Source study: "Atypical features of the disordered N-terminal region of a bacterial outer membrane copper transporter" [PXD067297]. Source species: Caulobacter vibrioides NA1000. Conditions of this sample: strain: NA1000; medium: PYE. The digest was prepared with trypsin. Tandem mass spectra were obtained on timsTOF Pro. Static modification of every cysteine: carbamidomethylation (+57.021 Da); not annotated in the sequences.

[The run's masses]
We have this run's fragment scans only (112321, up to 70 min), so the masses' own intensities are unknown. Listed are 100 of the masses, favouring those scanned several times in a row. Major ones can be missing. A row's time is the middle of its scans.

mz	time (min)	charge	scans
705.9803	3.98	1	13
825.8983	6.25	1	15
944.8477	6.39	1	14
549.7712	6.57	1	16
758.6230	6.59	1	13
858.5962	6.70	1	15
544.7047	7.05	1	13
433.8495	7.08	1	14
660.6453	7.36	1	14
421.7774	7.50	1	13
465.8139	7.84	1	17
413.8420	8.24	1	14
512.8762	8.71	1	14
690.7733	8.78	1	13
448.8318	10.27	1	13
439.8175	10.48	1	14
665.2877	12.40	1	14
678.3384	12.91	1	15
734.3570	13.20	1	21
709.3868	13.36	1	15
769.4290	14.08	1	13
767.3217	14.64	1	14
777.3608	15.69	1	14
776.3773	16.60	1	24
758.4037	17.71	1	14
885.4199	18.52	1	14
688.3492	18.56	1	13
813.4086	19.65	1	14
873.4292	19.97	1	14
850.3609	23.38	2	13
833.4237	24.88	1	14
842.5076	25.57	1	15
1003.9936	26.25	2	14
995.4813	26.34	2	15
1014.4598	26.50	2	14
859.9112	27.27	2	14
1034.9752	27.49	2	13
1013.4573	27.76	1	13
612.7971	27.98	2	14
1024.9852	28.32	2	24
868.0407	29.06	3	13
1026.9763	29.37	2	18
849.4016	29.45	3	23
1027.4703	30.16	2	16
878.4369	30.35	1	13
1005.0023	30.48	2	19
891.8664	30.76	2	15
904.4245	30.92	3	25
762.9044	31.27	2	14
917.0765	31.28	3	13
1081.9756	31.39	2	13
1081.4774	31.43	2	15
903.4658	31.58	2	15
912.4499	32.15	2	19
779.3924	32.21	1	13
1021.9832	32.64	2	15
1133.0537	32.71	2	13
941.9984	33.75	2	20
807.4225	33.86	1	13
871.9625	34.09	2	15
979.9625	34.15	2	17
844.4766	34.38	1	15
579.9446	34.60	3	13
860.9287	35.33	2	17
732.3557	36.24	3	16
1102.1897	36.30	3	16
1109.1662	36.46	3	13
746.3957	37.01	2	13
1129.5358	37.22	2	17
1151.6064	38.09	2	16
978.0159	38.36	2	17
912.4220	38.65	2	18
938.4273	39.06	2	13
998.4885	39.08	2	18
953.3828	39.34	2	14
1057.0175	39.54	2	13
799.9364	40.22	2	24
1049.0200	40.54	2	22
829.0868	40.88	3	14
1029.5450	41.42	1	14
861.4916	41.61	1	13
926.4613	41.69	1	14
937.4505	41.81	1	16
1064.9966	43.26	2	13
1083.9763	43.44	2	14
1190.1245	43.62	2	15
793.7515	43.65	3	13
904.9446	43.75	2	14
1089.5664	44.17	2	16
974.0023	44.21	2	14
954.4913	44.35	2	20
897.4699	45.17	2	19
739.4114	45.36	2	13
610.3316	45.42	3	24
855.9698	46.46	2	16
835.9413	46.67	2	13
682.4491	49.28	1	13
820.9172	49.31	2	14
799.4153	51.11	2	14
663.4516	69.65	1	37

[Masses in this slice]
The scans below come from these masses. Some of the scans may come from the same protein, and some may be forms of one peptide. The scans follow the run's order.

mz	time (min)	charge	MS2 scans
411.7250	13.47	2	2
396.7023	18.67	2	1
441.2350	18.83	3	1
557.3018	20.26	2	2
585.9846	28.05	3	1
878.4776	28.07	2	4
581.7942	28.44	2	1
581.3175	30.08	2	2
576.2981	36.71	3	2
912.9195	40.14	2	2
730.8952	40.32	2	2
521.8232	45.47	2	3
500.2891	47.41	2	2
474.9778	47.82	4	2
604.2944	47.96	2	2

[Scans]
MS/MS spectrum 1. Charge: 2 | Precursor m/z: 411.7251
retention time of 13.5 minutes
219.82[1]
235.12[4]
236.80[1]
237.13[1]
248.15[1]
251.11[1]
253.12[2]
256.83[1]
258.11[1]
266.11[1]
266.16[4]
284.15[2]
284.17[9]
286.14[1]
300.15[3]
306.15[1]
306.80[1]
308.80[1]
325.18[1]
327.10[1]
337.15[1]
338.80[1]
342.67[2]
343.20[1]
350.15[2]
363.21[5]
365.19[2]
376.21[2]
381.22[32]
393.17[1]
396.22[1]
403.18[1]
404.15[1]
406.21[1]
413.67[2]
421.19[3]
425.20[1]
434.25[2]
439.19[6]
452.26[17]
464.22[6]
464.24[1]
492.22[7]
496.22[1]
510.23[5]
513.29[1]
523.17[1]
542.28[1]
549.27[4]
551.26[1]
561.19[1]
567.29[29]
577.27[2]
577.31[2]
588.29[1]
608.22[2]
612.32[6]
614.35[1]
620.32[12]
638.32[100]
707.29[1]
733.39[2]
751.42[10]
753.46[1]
Best hit: ALADAPHK (prob. 99%)
Ions assigned:
235.12 → internal PH
258.11 → internal ADA
266.16 → y2-H2O+
284.15 → y5++
284.17 → y2+
300.15 → internal LAD
363.21 → y3-H2O+
376.21 → y7++
381.22 → y3+
434.25 → y4-H2O+
452.26 → y4+
549.27 → y5-H2O+
567.29 → y5+
620.32 → y6-H2O+
638.32 → y6+
733.39 → y7-H2O+
751.42 → y7+

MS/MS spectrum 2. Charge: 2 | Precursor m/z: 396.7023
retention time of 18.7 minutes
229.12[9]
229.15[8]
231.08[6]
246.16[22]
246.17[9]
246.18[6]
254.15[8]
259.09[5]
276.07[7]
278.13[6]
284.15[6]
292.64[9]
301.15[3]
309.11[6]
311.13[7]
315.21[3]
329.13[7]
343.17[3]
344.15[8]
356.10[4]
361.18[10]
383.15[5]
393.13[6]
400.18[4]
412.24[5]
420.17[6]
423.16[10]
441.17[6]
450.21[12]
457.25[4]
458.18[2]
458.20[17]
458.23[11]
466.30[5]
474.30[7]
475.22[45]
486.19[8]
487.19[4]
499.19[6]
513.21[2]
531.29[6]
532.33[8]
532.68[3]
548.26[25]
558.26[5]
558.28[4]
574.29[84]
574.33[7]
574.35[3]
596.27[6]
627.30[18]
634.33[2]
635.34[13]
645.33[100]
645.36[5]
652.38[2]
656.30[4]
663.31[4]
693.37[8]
Best hit: FAVNDAR (prob. 99%)
Ions assigned:
246.16 → y2+
343.17 → y3-H2O+
344.15 → y3-NH3+
361.18 → y3+
400.18 → internal AVND
458.20 → y4-NH3+
475.22 → y4+
574.29 → y5+
645.33 → y6+

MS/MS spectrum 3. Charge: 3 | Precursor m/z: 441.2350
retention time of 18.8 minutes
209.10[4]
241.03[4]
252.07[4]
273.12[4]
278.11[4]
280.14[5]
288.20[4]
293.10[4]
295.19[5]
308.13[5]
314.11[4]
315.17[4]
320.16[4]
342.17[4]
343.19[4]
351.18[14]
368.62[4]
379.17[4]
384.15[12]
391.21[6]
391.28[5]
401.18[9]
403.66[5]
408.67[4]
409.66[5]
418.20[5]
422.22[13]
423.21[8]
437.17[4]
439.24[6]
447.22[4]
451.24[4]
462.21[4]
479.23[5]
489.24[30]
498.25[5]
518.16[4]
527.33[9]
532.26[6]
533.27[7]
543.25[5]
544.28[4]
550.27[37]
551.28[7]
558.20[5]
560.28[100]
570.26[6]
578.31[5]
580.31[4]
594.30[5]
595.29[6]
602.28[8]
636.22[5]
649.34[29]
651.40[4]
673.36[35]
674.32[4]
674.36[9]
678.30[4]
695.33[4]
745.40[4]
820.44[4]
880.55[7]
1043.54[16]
Best hit: AHAAAQVLAAQDR (prob. 99%)
Ions assigned:
209.10 → b2+
273.12 → y2-NH3+
280.14 → b3+
351.18 → b4+
401.18 → y3-NH3+
418.20 → y3+
422.22 → b5+
489.24 → y4+
532.26 → b6-H2O+
543.25 → y5-NH3+
550.27 → b6+
560.28 → y5+
649.34 → b7+
673.36 → y6+
745.40 → b8-NH3+

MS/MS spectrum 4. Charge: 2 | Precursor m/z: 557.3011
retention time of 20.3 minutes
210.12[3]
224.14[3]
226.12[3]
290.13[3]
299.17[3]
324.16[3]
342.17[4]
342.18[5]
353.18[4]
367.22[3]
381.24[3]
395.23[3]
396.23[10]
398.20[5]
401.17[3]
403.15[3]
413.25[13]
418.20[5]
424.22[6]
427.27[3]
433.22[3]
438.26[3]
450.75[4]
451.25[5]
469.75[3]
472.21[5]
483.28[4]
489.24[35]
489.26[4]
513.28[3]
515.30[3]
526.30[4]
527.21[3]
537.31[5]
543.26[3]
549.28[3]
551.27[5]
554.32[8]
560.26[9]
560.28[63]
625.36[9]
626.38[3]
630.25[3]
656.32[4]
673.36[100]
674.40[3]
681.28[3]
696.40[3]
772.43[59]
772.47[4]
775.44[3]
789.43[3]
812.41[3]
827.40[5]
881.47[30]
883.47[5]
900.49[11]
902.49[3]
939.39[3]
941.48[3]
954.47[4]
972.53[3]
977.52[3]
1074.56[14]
Compared with scan 3, the neutral mass is about 208.10 Da lighter. The peaks in common include scan 3's y3+, y4+, y5+ and y6+. Moved by the same mass: that scan's b6+ to 342.18 (b4+ here).
Best hit: AAAQVLAAQDR (prob. 99%)
Ions assigned:
299.17 → internal AQV
342.18 → b4+
401.17 → y3-NH3+
418.20 → y3+
424.22 → b5-NH3+
450.75 → y8++
489.24 → y4+
513.28 → y10-NH3++
537.31 → b6-NH3+
554.32 → b6+
560.28 → y5+
625.36 → b7+
656.32 → y6-NH3+
673.36 → y6+
696.40 → b8+
772.43 → y7+
883.47 → y8-NH3+
900.49 → y8+

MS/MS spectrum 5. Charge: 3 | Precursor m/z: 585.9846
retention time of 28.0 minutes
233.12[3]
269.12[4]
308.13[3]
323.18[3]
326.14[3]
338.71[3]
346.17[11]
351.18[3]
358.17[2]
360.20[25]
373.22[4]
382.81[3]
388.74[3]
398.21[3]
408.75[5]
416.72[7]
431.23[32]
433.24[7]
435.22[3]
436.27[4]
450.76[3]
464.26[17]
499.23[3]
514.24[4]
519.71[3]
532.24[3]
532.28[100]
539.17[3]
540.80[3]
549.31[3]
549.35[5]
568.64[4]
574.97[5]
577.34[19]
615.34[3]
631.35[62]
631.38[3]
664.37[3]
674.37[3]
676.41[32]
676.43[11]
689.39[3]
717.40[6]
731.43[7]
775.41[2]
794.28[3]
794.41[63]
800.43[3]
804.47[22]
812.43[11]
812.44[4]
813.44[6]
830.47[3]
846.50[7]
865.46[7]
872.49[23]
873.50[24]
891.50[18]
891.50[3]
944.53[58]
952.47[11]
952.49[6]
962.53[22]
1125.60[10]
Best hit: AAAHLIVQSAYVTAGQR (prob. 99%)
Ions assigned:
323.18 → a4+
338.71 → b7++
351.18 → b4+
360.20 → y3+
431.23 → y4+
435.22 → internal AYVT
464.26 → b5+
532.28 → y5+
577.34 → b6+
631.35 → y6+
676.41 → b7+
794.41 → y7+
804.47 → b8+
865.46 → y8+
873.50 → b9-H2O+
891.50 → b9+
944.53 → b10-H2O+
952.49 → y9+
962.53 → b10+
1125.60 → b11+

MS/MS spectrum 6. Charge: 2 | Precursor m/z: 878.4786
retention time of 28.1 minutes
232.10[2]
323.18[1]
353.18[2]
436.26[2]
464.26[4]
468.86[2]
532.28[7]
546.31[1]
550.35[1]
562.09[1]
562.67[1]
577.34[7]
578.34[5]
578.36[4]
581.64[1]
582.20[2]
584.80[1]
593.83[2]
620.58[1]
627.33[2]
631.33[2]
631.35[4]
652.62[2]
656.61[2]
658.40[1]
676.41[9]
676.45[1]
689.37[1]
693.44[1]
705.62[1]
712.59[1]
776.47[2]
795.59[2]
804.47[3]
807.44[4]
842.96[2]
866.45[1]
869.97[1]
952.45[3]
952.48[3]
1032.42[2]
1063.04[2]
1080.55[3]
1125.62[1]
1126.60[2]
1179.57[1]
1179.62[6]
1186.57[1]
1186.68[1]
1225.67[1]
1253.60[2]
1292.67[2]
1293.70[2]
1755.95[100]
Same neutral mass as scan 5, at another charge and at about the same time. Recurring here: that scan's b5+, b6+, b7+, b8+, b11+, y5+, y6+ and y9+.
Best hit: AAAHLIVQSAYVTAGQR (prob. 99%)
Ions assigned:
436.26 → a5+
464.26 → b5+
532.28 → y5+
577.34 → b6+
631.35 → y6+
658.40 → b7-H2O+
676.41 → b7+
804.47 → b8+
807.44 → y15++
842.96 → y16++
869.97 → parent-NH3++
952.48 → y9+
1080.55 → y10+
1125.62 → b11+
1179.62 → y11+
1292.67 → y12+
1755.95 → parent+

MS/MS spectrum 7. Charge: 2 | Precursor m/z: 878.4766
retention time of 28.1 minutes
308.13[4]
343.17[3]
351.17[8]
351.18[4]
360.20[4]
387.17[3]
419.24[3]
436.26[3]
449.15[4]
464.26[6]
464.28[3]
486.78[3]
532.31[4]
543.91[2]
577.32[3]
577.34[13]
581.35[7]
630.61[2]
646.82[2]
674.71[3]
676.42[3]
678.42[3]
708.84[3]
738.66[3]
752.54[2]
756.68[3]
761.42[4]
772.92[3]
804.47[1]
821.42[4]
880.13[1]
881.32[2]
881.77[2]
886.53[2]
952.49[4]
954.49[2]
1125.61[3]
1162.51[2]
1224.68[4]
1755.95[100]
The same precursor as scan 6 and at about the same time. The peaks in common include that scan's b5+, b6+, b7+, b8+, b11+ and y9+.
Best hit: AAAHLIVQSAYVTAGQR (prob. 99%)
Ions assigned:
343.17 → y3-NH3+
351.18 → b4+
360.20 → y3+
464.26 → b5+
577.34 → b6+
676.42 → b7+
804.47 → b8+
952.49 → y9+
1125.61 → b11+
1224.68 → b12+
1755.95 → parent+

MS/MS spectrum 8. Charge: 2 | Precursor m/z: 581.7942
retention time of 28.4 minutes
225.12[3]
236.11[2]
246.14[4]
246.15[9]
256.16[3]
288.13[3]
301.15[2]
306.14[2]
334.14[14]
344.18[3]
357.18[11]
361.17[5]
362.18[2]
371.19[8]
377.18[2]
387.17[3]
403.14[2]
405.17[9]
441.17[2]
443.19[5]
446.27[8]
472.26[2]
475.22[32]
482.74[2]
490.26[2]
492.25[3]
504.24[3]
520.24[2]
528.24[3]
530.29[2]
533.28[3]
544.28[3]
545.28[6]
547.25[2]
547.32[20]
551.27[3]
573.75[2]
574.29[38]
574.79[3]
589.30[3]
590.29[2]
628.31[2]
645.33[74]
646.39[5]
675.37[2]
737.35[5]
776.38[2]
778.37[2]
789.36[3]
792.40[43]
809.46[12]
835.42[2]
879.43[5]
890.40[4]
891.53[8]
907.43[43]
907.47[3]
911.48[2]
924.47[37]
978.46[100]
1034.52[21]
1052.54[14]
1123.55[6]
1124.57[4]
Relative to scan 2, this peptide measures about 370.18 Da heavier. Recurring here: scan 2's y2+, y4+, y5+ and y6+.
Best hit: AIADFAVNDAR (prob. 99%)
Ions assigned:
246.15 → y2+
256.16 → b3+
334.14 → internal ADF
371.19 → b4+
475.22 → y4+
574.29 → y5+
589.30 → b6+
628.31 → y6-NH3+
645.33 → y6+
792.40 → y7+
890.40 → y8-NH3+
907.43 → y8+
978.46 → y9+

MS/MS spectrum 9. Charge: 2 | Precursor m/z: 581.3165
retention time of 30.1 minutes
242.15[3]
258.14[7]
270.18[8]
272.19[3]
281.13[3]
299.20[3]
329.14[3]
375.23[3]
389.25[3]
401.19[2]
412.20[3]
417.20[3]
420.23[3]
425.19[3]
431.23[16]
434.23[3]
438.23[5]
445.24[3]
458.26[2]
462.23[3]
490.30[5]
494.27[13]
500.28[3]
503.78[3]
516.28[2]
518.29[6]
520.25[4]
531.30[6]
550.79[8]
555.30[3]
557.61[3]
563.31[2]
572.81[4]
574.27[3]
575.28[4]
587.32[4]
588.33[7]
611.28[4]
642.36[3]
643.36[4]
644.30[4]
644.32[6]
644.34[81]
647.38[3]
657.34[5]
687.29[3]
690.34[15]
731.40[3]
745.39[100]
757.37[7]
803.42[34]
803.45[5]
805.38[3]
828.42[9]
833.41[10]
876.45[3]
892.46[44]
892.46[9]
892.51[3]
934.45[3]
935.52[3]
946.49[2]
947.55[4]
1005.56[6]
Best hit: GVLFTGGVQAGR (prob. 99%)
Ions assigned:
270.18 → b3+
431.23 → y4+
438.23 → y9-NH3++
490.30 → a5+
494.27 → y10-H2O++
500.28 → b5-H2O+
518.29 → b5+
572.81 → parent-NH3++
587.32 → y6+
644.34 → y7+
731.40 → b8+
745.39 → y8+
892.46 → y9+
1005.56 → y10+

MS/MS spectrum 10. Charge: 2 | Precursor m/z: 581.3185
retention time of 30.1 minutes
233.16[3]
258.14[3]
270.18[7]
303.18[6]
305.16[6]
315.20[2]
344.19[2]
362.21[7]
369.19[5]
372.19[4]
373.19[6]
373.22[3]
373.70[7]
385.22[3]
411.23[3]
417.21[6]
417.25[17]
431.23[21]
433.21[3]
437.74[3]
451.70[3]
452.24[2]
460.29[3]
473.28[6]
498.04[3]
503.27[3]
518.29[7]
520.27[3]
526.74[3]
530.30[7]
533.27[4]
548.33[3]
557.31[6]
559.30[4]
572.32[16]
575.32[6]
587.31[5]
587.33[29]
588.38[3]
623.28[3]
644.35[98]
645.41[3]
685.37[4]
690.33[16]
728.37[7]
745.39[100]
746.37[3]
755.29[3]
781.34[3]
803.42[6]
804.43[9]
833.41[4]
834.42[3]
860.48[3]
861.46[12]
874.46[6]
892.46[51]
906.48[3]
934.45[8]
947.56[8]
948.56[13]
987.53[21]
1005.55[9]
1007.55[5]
Same precursor as scan 9 and at about the same time. The peaks in common include that scan's b3+, b5+, y4+, y6+, y7+, y8+, y9+ and y10+.
Best hit: GVLFTGGVQAGR (prob. 99%)
Ions assigned:
270.18 → b3+
303.18 → y3+
362.21 → internal LFT
417.25 → b4+
431.23 → y4+
437.74 → y9-H2O++
503.27 → y10++
518.29 → b5+
530.30 → y5+
557.31 → b6-H2O+
572.32 → parent-H2O++
575.32 → b6+
587.33 → y6+
644.35 → y7+
728.37 → y8-NH3+
745.39 → y8+
874.46 → y9-H2O+
892.46 → y9+
987.53 → b11+
1005.55 → y10+

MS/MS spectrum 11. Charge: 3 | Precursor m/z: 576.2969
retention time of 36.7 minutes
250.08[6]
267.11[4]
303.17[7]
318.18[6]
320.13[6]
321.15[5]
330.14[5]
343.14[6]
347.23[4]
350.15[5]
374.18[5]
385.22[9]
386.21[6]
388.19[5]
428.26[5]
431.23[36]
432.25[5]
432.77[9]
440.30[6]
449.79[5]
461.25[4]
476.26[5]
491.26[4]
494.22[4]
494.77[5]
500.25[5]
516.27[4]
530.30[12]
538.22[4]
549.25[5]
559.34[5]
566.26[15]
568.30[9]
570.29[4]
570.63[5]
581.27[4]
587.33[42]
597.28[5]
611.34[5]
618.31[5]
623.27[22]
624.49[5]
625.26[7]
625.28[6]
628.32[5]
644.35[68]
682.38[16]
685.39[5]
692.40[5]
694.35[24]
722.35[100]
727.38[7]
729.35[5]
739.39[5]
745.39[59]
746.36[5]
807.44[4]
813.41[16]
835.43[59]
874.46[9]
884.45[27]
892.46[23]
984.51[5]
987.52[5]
Compared with scan 10, this peptide measures about 565.25 Da heavier. Recurring here: that scan's y3+, y4+, y5+, y6+, y7+, y8+ and y9+. Moved by the same mass: that scan's b3+ to 835.43 (b8+ here).
Best hit: HEALDGVLFTGGVQAGR (prob. 99%)
Ions assigned:
267.11 → b2+
303.17 → y3+
320.13 → b3-H2O+
431.23 → y4+
494.77 → y10-NH3++
530.30 → y5+
566.26 → b5+
570.29 → parent-H2O+++
570.63 → parent-NH3+++
587.33 → y6+
623.27 → b6+
644.35 → y7+
694.35 → a7+
722.35 → b7+
727.38 → y8-H2O+
739.39 → b15-H2O++
745.39 → y8+
835.43 → b8+
874.46 → y9-H2O+
892.46 → y9+
987.52 → y10-H2O+

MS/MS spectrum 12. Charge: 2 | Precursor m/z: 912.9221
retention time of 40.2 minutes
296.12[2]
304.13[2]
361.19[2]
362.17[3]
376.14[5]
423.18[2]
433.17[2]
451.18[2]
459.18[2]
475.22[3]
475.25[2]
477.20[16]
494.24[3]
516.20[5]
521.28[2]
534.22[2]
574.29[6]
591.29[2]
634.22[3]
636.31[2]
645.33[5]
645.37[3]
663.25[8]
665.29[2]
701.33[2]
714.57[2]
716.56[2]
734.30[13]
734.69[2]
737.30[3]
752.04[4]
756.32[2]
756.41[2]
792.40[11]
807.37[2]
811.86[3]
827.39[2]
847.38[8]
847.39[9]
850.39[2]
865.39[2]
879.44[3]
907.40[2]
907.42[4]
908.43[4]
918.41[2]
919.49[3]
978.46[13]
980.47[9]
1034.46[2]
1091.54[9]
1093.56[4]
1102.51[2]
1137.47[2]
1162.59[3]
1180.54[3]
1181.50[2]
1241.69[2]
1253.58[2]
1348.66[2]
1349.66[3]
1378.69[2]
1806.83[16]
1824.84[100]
Against scan 8, this peptide measures about 662.26 Da heavier. The peaks in common include scan 8's y4+, y5+, y6+, y7+, y8+ and y9+. Shifted by that mass: that scan's b3+ to 918.41 (b9+ here).
Best hit: DPYTGEAIADFAVNDAR (prob. 99%)
Ions assigned:
361.19 → y3+
362.17 → internal PYT
376.14 → b3+
451.18 → internal YTGE
459.18 → b4-H2O+
475.22 → y4+
477.20 → b4+
516.20 → b5-H2O+
534.22 → b5+
574.29 → y5+
645.33 → y6+
663.25 → b6+
734.30 → b7+
792.40 → y7+
847.38 → b8+
907.42 → y8+
908.43 → y8+ iso1
918.41 → b9+
978.46 → y9+
1091.54 → y10+
1162.59 → y11+
1348.66 → y13+
1349.66 → y13+ iso1
1824.84 → parent+

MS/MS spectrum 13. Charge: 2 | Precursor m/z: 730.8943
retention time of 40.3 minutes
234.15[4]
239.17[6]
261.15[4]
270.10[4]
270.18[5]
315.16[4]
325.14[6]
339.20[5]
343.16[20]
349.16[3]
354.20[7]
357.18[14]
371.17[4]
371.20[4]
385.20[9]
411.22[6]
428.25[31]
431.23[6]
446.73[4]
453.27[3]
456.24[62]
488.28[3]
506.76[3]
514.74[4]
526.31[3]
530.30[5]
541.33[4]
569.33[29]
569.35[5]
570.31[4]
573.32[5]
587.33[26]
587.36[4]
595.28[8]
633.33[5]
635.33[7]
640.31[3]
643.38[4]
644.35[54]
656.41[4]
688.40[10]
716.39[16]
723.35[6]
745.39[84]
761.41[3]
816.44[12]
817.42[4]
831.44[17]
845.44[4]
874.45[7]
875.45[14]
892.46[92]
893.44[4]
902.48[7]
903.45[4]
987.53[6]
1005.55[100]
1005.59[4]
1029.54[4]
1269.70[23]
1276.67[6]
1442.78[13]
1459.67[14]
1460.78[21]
Against scan 11, this peptide measures about 266.09 Da lighter. The peaks in common include scan 11's y4+, y5+, y6+, y7+, y8+ and y9+. Shifted by that mass: that scan's b6+ to 357.18 (b4+ here), b7+ to 456.24 (b5+ here), b8+ to 569.33 (b6+ here).
Best hit: ALDGVLFTGGVQAGR (prob. 99%)
Ions assigned:
270.18 → internal GVL
315.16 → internal TGGV
357.18 → b4+
385.20 → internal LDGV
428.25 → a5+
431.23 → y4+
446.73 → y9++
456.24 → b5+
530.30 → y5+
569.33 → b6+
570.31 → y6-NH3+
587.33 → y6+
644.35 → y7+
688.40 → a7+
716.39 → b7+
745.39 → y8+
874.45 → b9+
875.45 → y9-NH3+
892.46 → y9+
987.53 → y10-H2O+
1005.55 → y10+
1276.67 → y13+
1460.78 → parent+

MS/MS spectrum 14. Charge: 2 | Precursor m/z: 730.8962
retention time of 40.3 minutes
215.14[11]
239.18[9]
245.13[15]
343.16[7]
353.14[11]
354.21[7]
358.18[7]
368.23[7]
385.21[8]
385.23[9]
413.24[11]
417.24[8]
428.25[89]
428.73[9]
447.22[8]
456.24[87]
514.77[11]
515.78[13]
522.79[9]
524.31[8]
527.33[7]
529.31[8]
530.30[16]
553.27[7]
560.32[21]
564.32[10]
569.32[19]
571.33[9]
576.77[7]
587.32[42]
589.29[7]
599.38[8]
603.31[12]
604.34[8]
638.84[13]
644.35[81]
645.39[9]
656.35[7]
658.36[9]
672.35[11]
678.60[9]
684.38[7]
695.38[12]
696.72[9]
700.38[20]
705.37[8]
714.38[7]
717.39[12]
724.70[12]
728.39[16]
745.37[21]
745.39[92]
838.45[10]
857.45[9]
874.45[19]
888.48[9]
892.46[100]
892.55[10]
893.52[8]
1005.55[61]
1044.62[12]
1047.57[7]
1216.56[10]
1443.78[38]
The same precursor as scan 13 and at about the same time. Recurring here: that scan's b5+, b6+, y5+, y6+, y7+, y8+, y9+ and y10+.
Best hit: ALDGVLFTGGVQAGR (prob. 99%)
Ions assigned:
385.21 → internal LDGV
428.25 → a5+
456.24 → b5+
530.30 → y5+
569.32 → b6+
587.32 → y6+
638.84 → y13++
644.35 → y7+
695.38 → y14++
745.39 → y8+
874.45 → y9-H2O+
892.46 → y9+
1005.55 → y10+

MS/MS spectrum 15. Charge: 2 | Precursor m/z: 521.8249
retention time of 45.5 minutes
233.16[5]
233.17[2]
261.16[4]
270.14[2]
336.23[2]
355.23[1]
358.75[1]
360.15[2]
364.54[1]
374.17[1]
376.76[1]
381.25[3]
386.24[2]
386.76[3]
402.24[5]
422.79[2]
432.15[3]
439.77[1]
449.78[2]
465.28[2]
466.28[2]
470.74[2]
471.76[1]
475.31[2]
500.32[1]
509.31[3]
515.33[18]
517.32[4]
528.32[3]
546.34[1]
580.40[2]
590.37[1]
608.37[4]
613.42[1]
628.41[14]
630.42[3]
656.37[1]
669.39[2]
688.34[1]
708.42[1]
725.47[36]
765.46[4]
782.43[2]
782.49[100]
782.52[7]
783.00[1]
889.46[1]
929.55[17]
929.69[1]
Best hit: IFGPLLQVR (prob. 99%)
Ions assigned:
233.16 → a2+
261.16 → b2+
355.23 → internal LLQ
402.24 → y3+
465.28 → y8++
515.33 → y4+
528.32 → b5+
628.41 → y5+
708.42 → y6-NH3+
725.47 → y6+
765.46 → y7-NH3+
782.49 → y7+
929.55 → y8+

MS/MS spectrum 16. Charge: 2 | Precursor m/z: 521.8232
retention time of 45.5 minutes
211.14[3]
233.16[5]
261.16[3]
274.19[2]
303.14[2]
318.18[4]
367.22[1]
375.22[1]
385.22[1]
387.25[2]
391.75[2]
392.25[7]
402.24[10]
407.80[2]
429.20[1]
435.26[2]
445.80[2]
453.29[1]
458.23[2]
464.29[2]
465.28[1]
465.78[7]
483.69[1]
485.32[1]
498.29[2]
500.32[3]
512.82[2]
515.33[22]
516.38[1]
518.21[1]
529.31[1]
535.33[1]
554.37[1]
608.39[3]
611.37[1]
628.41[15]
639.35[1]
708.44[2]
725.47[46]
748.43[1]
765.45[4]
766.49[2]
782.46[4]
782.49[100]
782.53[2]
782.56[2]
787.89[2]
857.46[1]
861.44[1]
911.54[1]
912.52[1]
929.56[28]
Same precursor as scan 15 and at about the same time. The peaks in common include scan 15's b2+, y3+, y4+, y5+, y6+, y7+, y8+ and y8++.
Best hit: IFGPLLQVR (prob. 99%)
Ions assigned:
211.14 → internal PL
261.16 → b2+
274.19 → y2+
318.18 → b3+
385.22 → y3-NH3+
391.75 → y7++
402.24 → y3+
465.28 → y8++
512.82 → parent-H2O++
515.33 → y4+
628.41 → y5+
708.44 → y6-NH3+
725.47 → y6+
765.45 → y7-NH3+
782.49 → y7+
912.52 → y8-NH3+
929.56 → y8+

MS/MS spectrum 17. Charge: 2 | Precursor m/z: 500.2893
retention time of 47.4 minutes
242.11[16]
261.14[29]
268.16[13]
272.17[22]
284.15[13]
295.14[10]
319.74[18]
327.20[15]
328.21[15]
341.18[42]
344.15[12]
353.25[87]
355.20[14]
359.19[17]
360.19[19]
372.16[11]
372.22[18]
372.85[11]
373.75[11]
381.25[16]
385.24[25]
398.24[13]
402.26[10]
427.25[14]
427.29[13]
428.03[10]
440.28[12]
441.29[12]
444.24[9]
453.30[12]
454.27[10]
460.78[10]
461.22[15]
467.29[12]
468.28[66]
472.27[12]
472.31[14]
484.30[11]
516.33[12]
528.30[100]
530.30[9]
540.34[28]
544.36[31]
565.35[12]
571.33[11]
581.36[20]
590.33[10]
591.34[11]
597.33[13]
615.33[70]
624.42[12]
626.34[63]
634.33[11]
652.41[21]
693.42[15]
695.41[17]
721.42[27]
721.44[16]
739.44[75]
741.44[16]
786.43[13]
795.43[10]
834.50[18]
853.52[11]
Best hit: SALLSPGLIE (prob. 98%)
Ions assigned:
261.14 → y2+
268.16 → internal PGL
272.17 → b3+
381.25 → internal PGLI
385.24 → b4+
454.27 → b5-H2O+
472.27 → b5+
528.30 → y5+
597.33 → y6-H2O+
615.33 → y6+
626.34 → b7+
721.42 → b8-H2O+
739.44 → b8+
834.50 → b9-H2O+

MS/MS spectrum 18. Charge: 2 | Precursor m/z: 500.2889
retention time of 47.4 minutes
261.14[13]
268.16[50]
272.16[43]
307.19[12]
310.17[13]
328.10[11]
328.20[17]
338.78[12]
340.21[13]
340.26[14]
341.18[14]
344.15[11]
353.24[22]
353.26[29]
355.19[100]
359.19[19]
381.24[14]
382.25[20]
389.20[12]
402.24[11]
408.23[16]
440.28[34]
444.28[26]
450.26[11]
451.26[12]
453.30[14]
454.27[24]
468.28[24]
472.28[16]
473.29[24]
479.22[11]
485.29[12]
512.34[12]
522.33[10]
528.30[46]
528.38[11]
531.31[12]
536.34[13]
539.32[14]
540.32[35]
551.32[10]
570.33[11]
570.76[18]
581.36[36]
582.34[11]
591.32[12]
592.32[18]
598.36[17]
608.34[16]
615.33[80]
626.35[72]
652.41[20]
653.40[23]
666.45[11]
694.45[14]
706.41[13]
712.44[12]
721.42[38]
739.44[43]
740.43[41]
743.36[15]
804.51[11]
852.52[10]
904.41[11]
The same precursor as scan 17 and at about the same time. The peaks in common include that scan's b5+, b7+, b8+, y2+, y5+ and y6+.
Best hit: SALLSPGLIE (prob. 99%)
Ions assigned:
261.14 → y2+
268.16 → internal PGL
272.16 → b3+
355.19 → internal LSPG
444.28 → a5+
454.27 → b5-H2O+
472.28 → b5+
528.30 → y5+
551.32 → b6-H2O+
598.36 → a7+
608.34 → b7-H2O+
615.33 → y6+
626.35 → b7+
721.42 → b8-H2O+
739.44 → b8+
852.52 → b9+

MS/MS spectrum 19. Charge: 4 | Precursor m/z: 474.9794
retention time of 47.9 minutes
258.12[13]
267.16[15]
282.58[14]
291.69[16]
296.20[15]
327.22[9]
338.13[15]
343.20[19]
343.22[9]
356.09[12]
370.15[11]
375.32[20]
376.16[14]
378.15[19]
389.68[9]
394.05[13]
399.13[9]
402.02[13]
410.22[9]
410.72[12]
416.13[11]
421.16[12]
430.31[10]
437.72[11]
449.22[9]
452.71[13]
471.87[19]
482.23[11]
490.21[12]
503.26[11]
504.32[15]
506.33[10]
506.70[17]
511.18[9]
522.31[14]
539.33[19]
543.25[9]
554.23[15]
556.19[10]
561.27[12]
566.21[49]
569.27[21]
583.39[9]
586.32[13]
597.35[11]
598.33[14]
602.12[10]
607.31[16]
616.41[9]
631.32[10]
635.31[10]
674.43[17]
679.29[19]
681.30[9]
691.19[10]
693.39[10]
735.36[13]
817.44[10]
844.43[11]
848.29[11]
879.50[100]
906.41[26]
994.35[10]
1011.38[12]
Best hit: none found

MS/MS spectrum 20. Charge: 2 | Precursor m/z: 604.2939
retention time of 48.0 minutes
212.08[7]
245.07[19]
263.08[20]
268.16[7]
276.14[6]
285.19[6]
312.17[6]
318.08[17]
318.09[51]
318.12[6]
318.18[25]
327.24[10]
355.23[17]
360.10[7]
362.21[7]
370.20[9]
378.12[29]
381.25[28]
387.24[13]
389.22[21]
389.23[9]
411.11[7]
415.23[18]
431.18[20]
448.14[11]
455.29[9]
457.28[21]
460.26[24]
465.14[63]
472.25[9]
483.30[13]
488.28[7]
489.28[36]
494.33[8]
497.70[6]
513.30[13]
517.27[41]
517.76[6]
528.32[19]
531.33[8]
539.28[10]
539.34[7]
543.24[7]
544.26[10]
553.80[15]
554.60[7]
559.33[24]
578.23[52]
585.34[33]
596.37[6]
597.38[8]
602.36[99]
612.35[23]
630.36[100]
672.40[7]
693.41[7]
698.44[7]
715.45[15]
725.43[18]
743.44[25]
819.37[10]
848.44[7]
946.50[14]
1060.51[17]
Best hit: FGLAAGLISDDE (prob. 99%)
Ions assigned:
245.07 → y2-H2O+
263.08 → y2+
318.09 → internal SDD
318.18 → b3+
355.23 → internal AGLI
360.10 → y3-H2O+
378.12 → y3+
389.22 → b4+
431.18 → internal ISDD
460.26 → b5+
465.14 → y4+
489.28 → a6+
517.27 → b6+
578.23 → y5+
602.36 → a7+
612.35 → b7-H2O+
630.36 → b7+
725.43 → b8-H2O+
743.44 → b8+
819.37 → y8+
1060.51 → b11+

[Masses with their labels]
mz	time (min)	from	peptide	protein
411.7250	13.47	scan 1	ALADAPHK	astD1
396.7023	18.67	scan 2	FAVNDAR	astD1
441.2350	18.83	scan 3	AHAAAQVLAAQDR	astD1
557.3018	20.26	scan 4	AAAQVLAAQDR	astD1
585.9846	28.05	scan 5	AAAHLIVQSAYVTAGQR	astD1
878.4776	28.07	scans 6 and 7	AAAHLIVQSAYVTAGQR	astD1
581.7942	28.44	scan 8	AIADFAVNDAR	astD1
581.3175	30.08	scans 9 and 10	GVLFTGGVQAGR	astD1
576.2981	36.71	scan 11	HEALDGVLFTGGVQAGR	astD1
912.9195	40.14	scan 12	DPYTGEAIADFAVNDAR	astD1
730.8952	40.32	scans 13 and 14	ALDGVLFTGGVQAGR	astD1
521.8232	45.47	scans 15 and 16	IFGPLLQVR	astD1
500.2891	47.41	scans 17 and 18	SALLSPGLIE	astD1
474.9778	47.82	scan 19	not assigned	-
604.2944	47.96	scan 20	FGLAAGLISDDE	astD1

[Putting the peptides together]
- Scans 1, 2, 3, 4, 5, 6, 7, 8, 9, 10, 11, 12, 13, 14, 15, 16, 17, 18 and 20: 13 peptides of N-succinylglutamate 5-semialdehyde dehydrogenase 1 (astD1, Q9AAL5). These scans cover residues 10-26, 199-215, 220-227, 249-265, 313-325, 344-353, 364-372 and 389-400 of its 472 residues.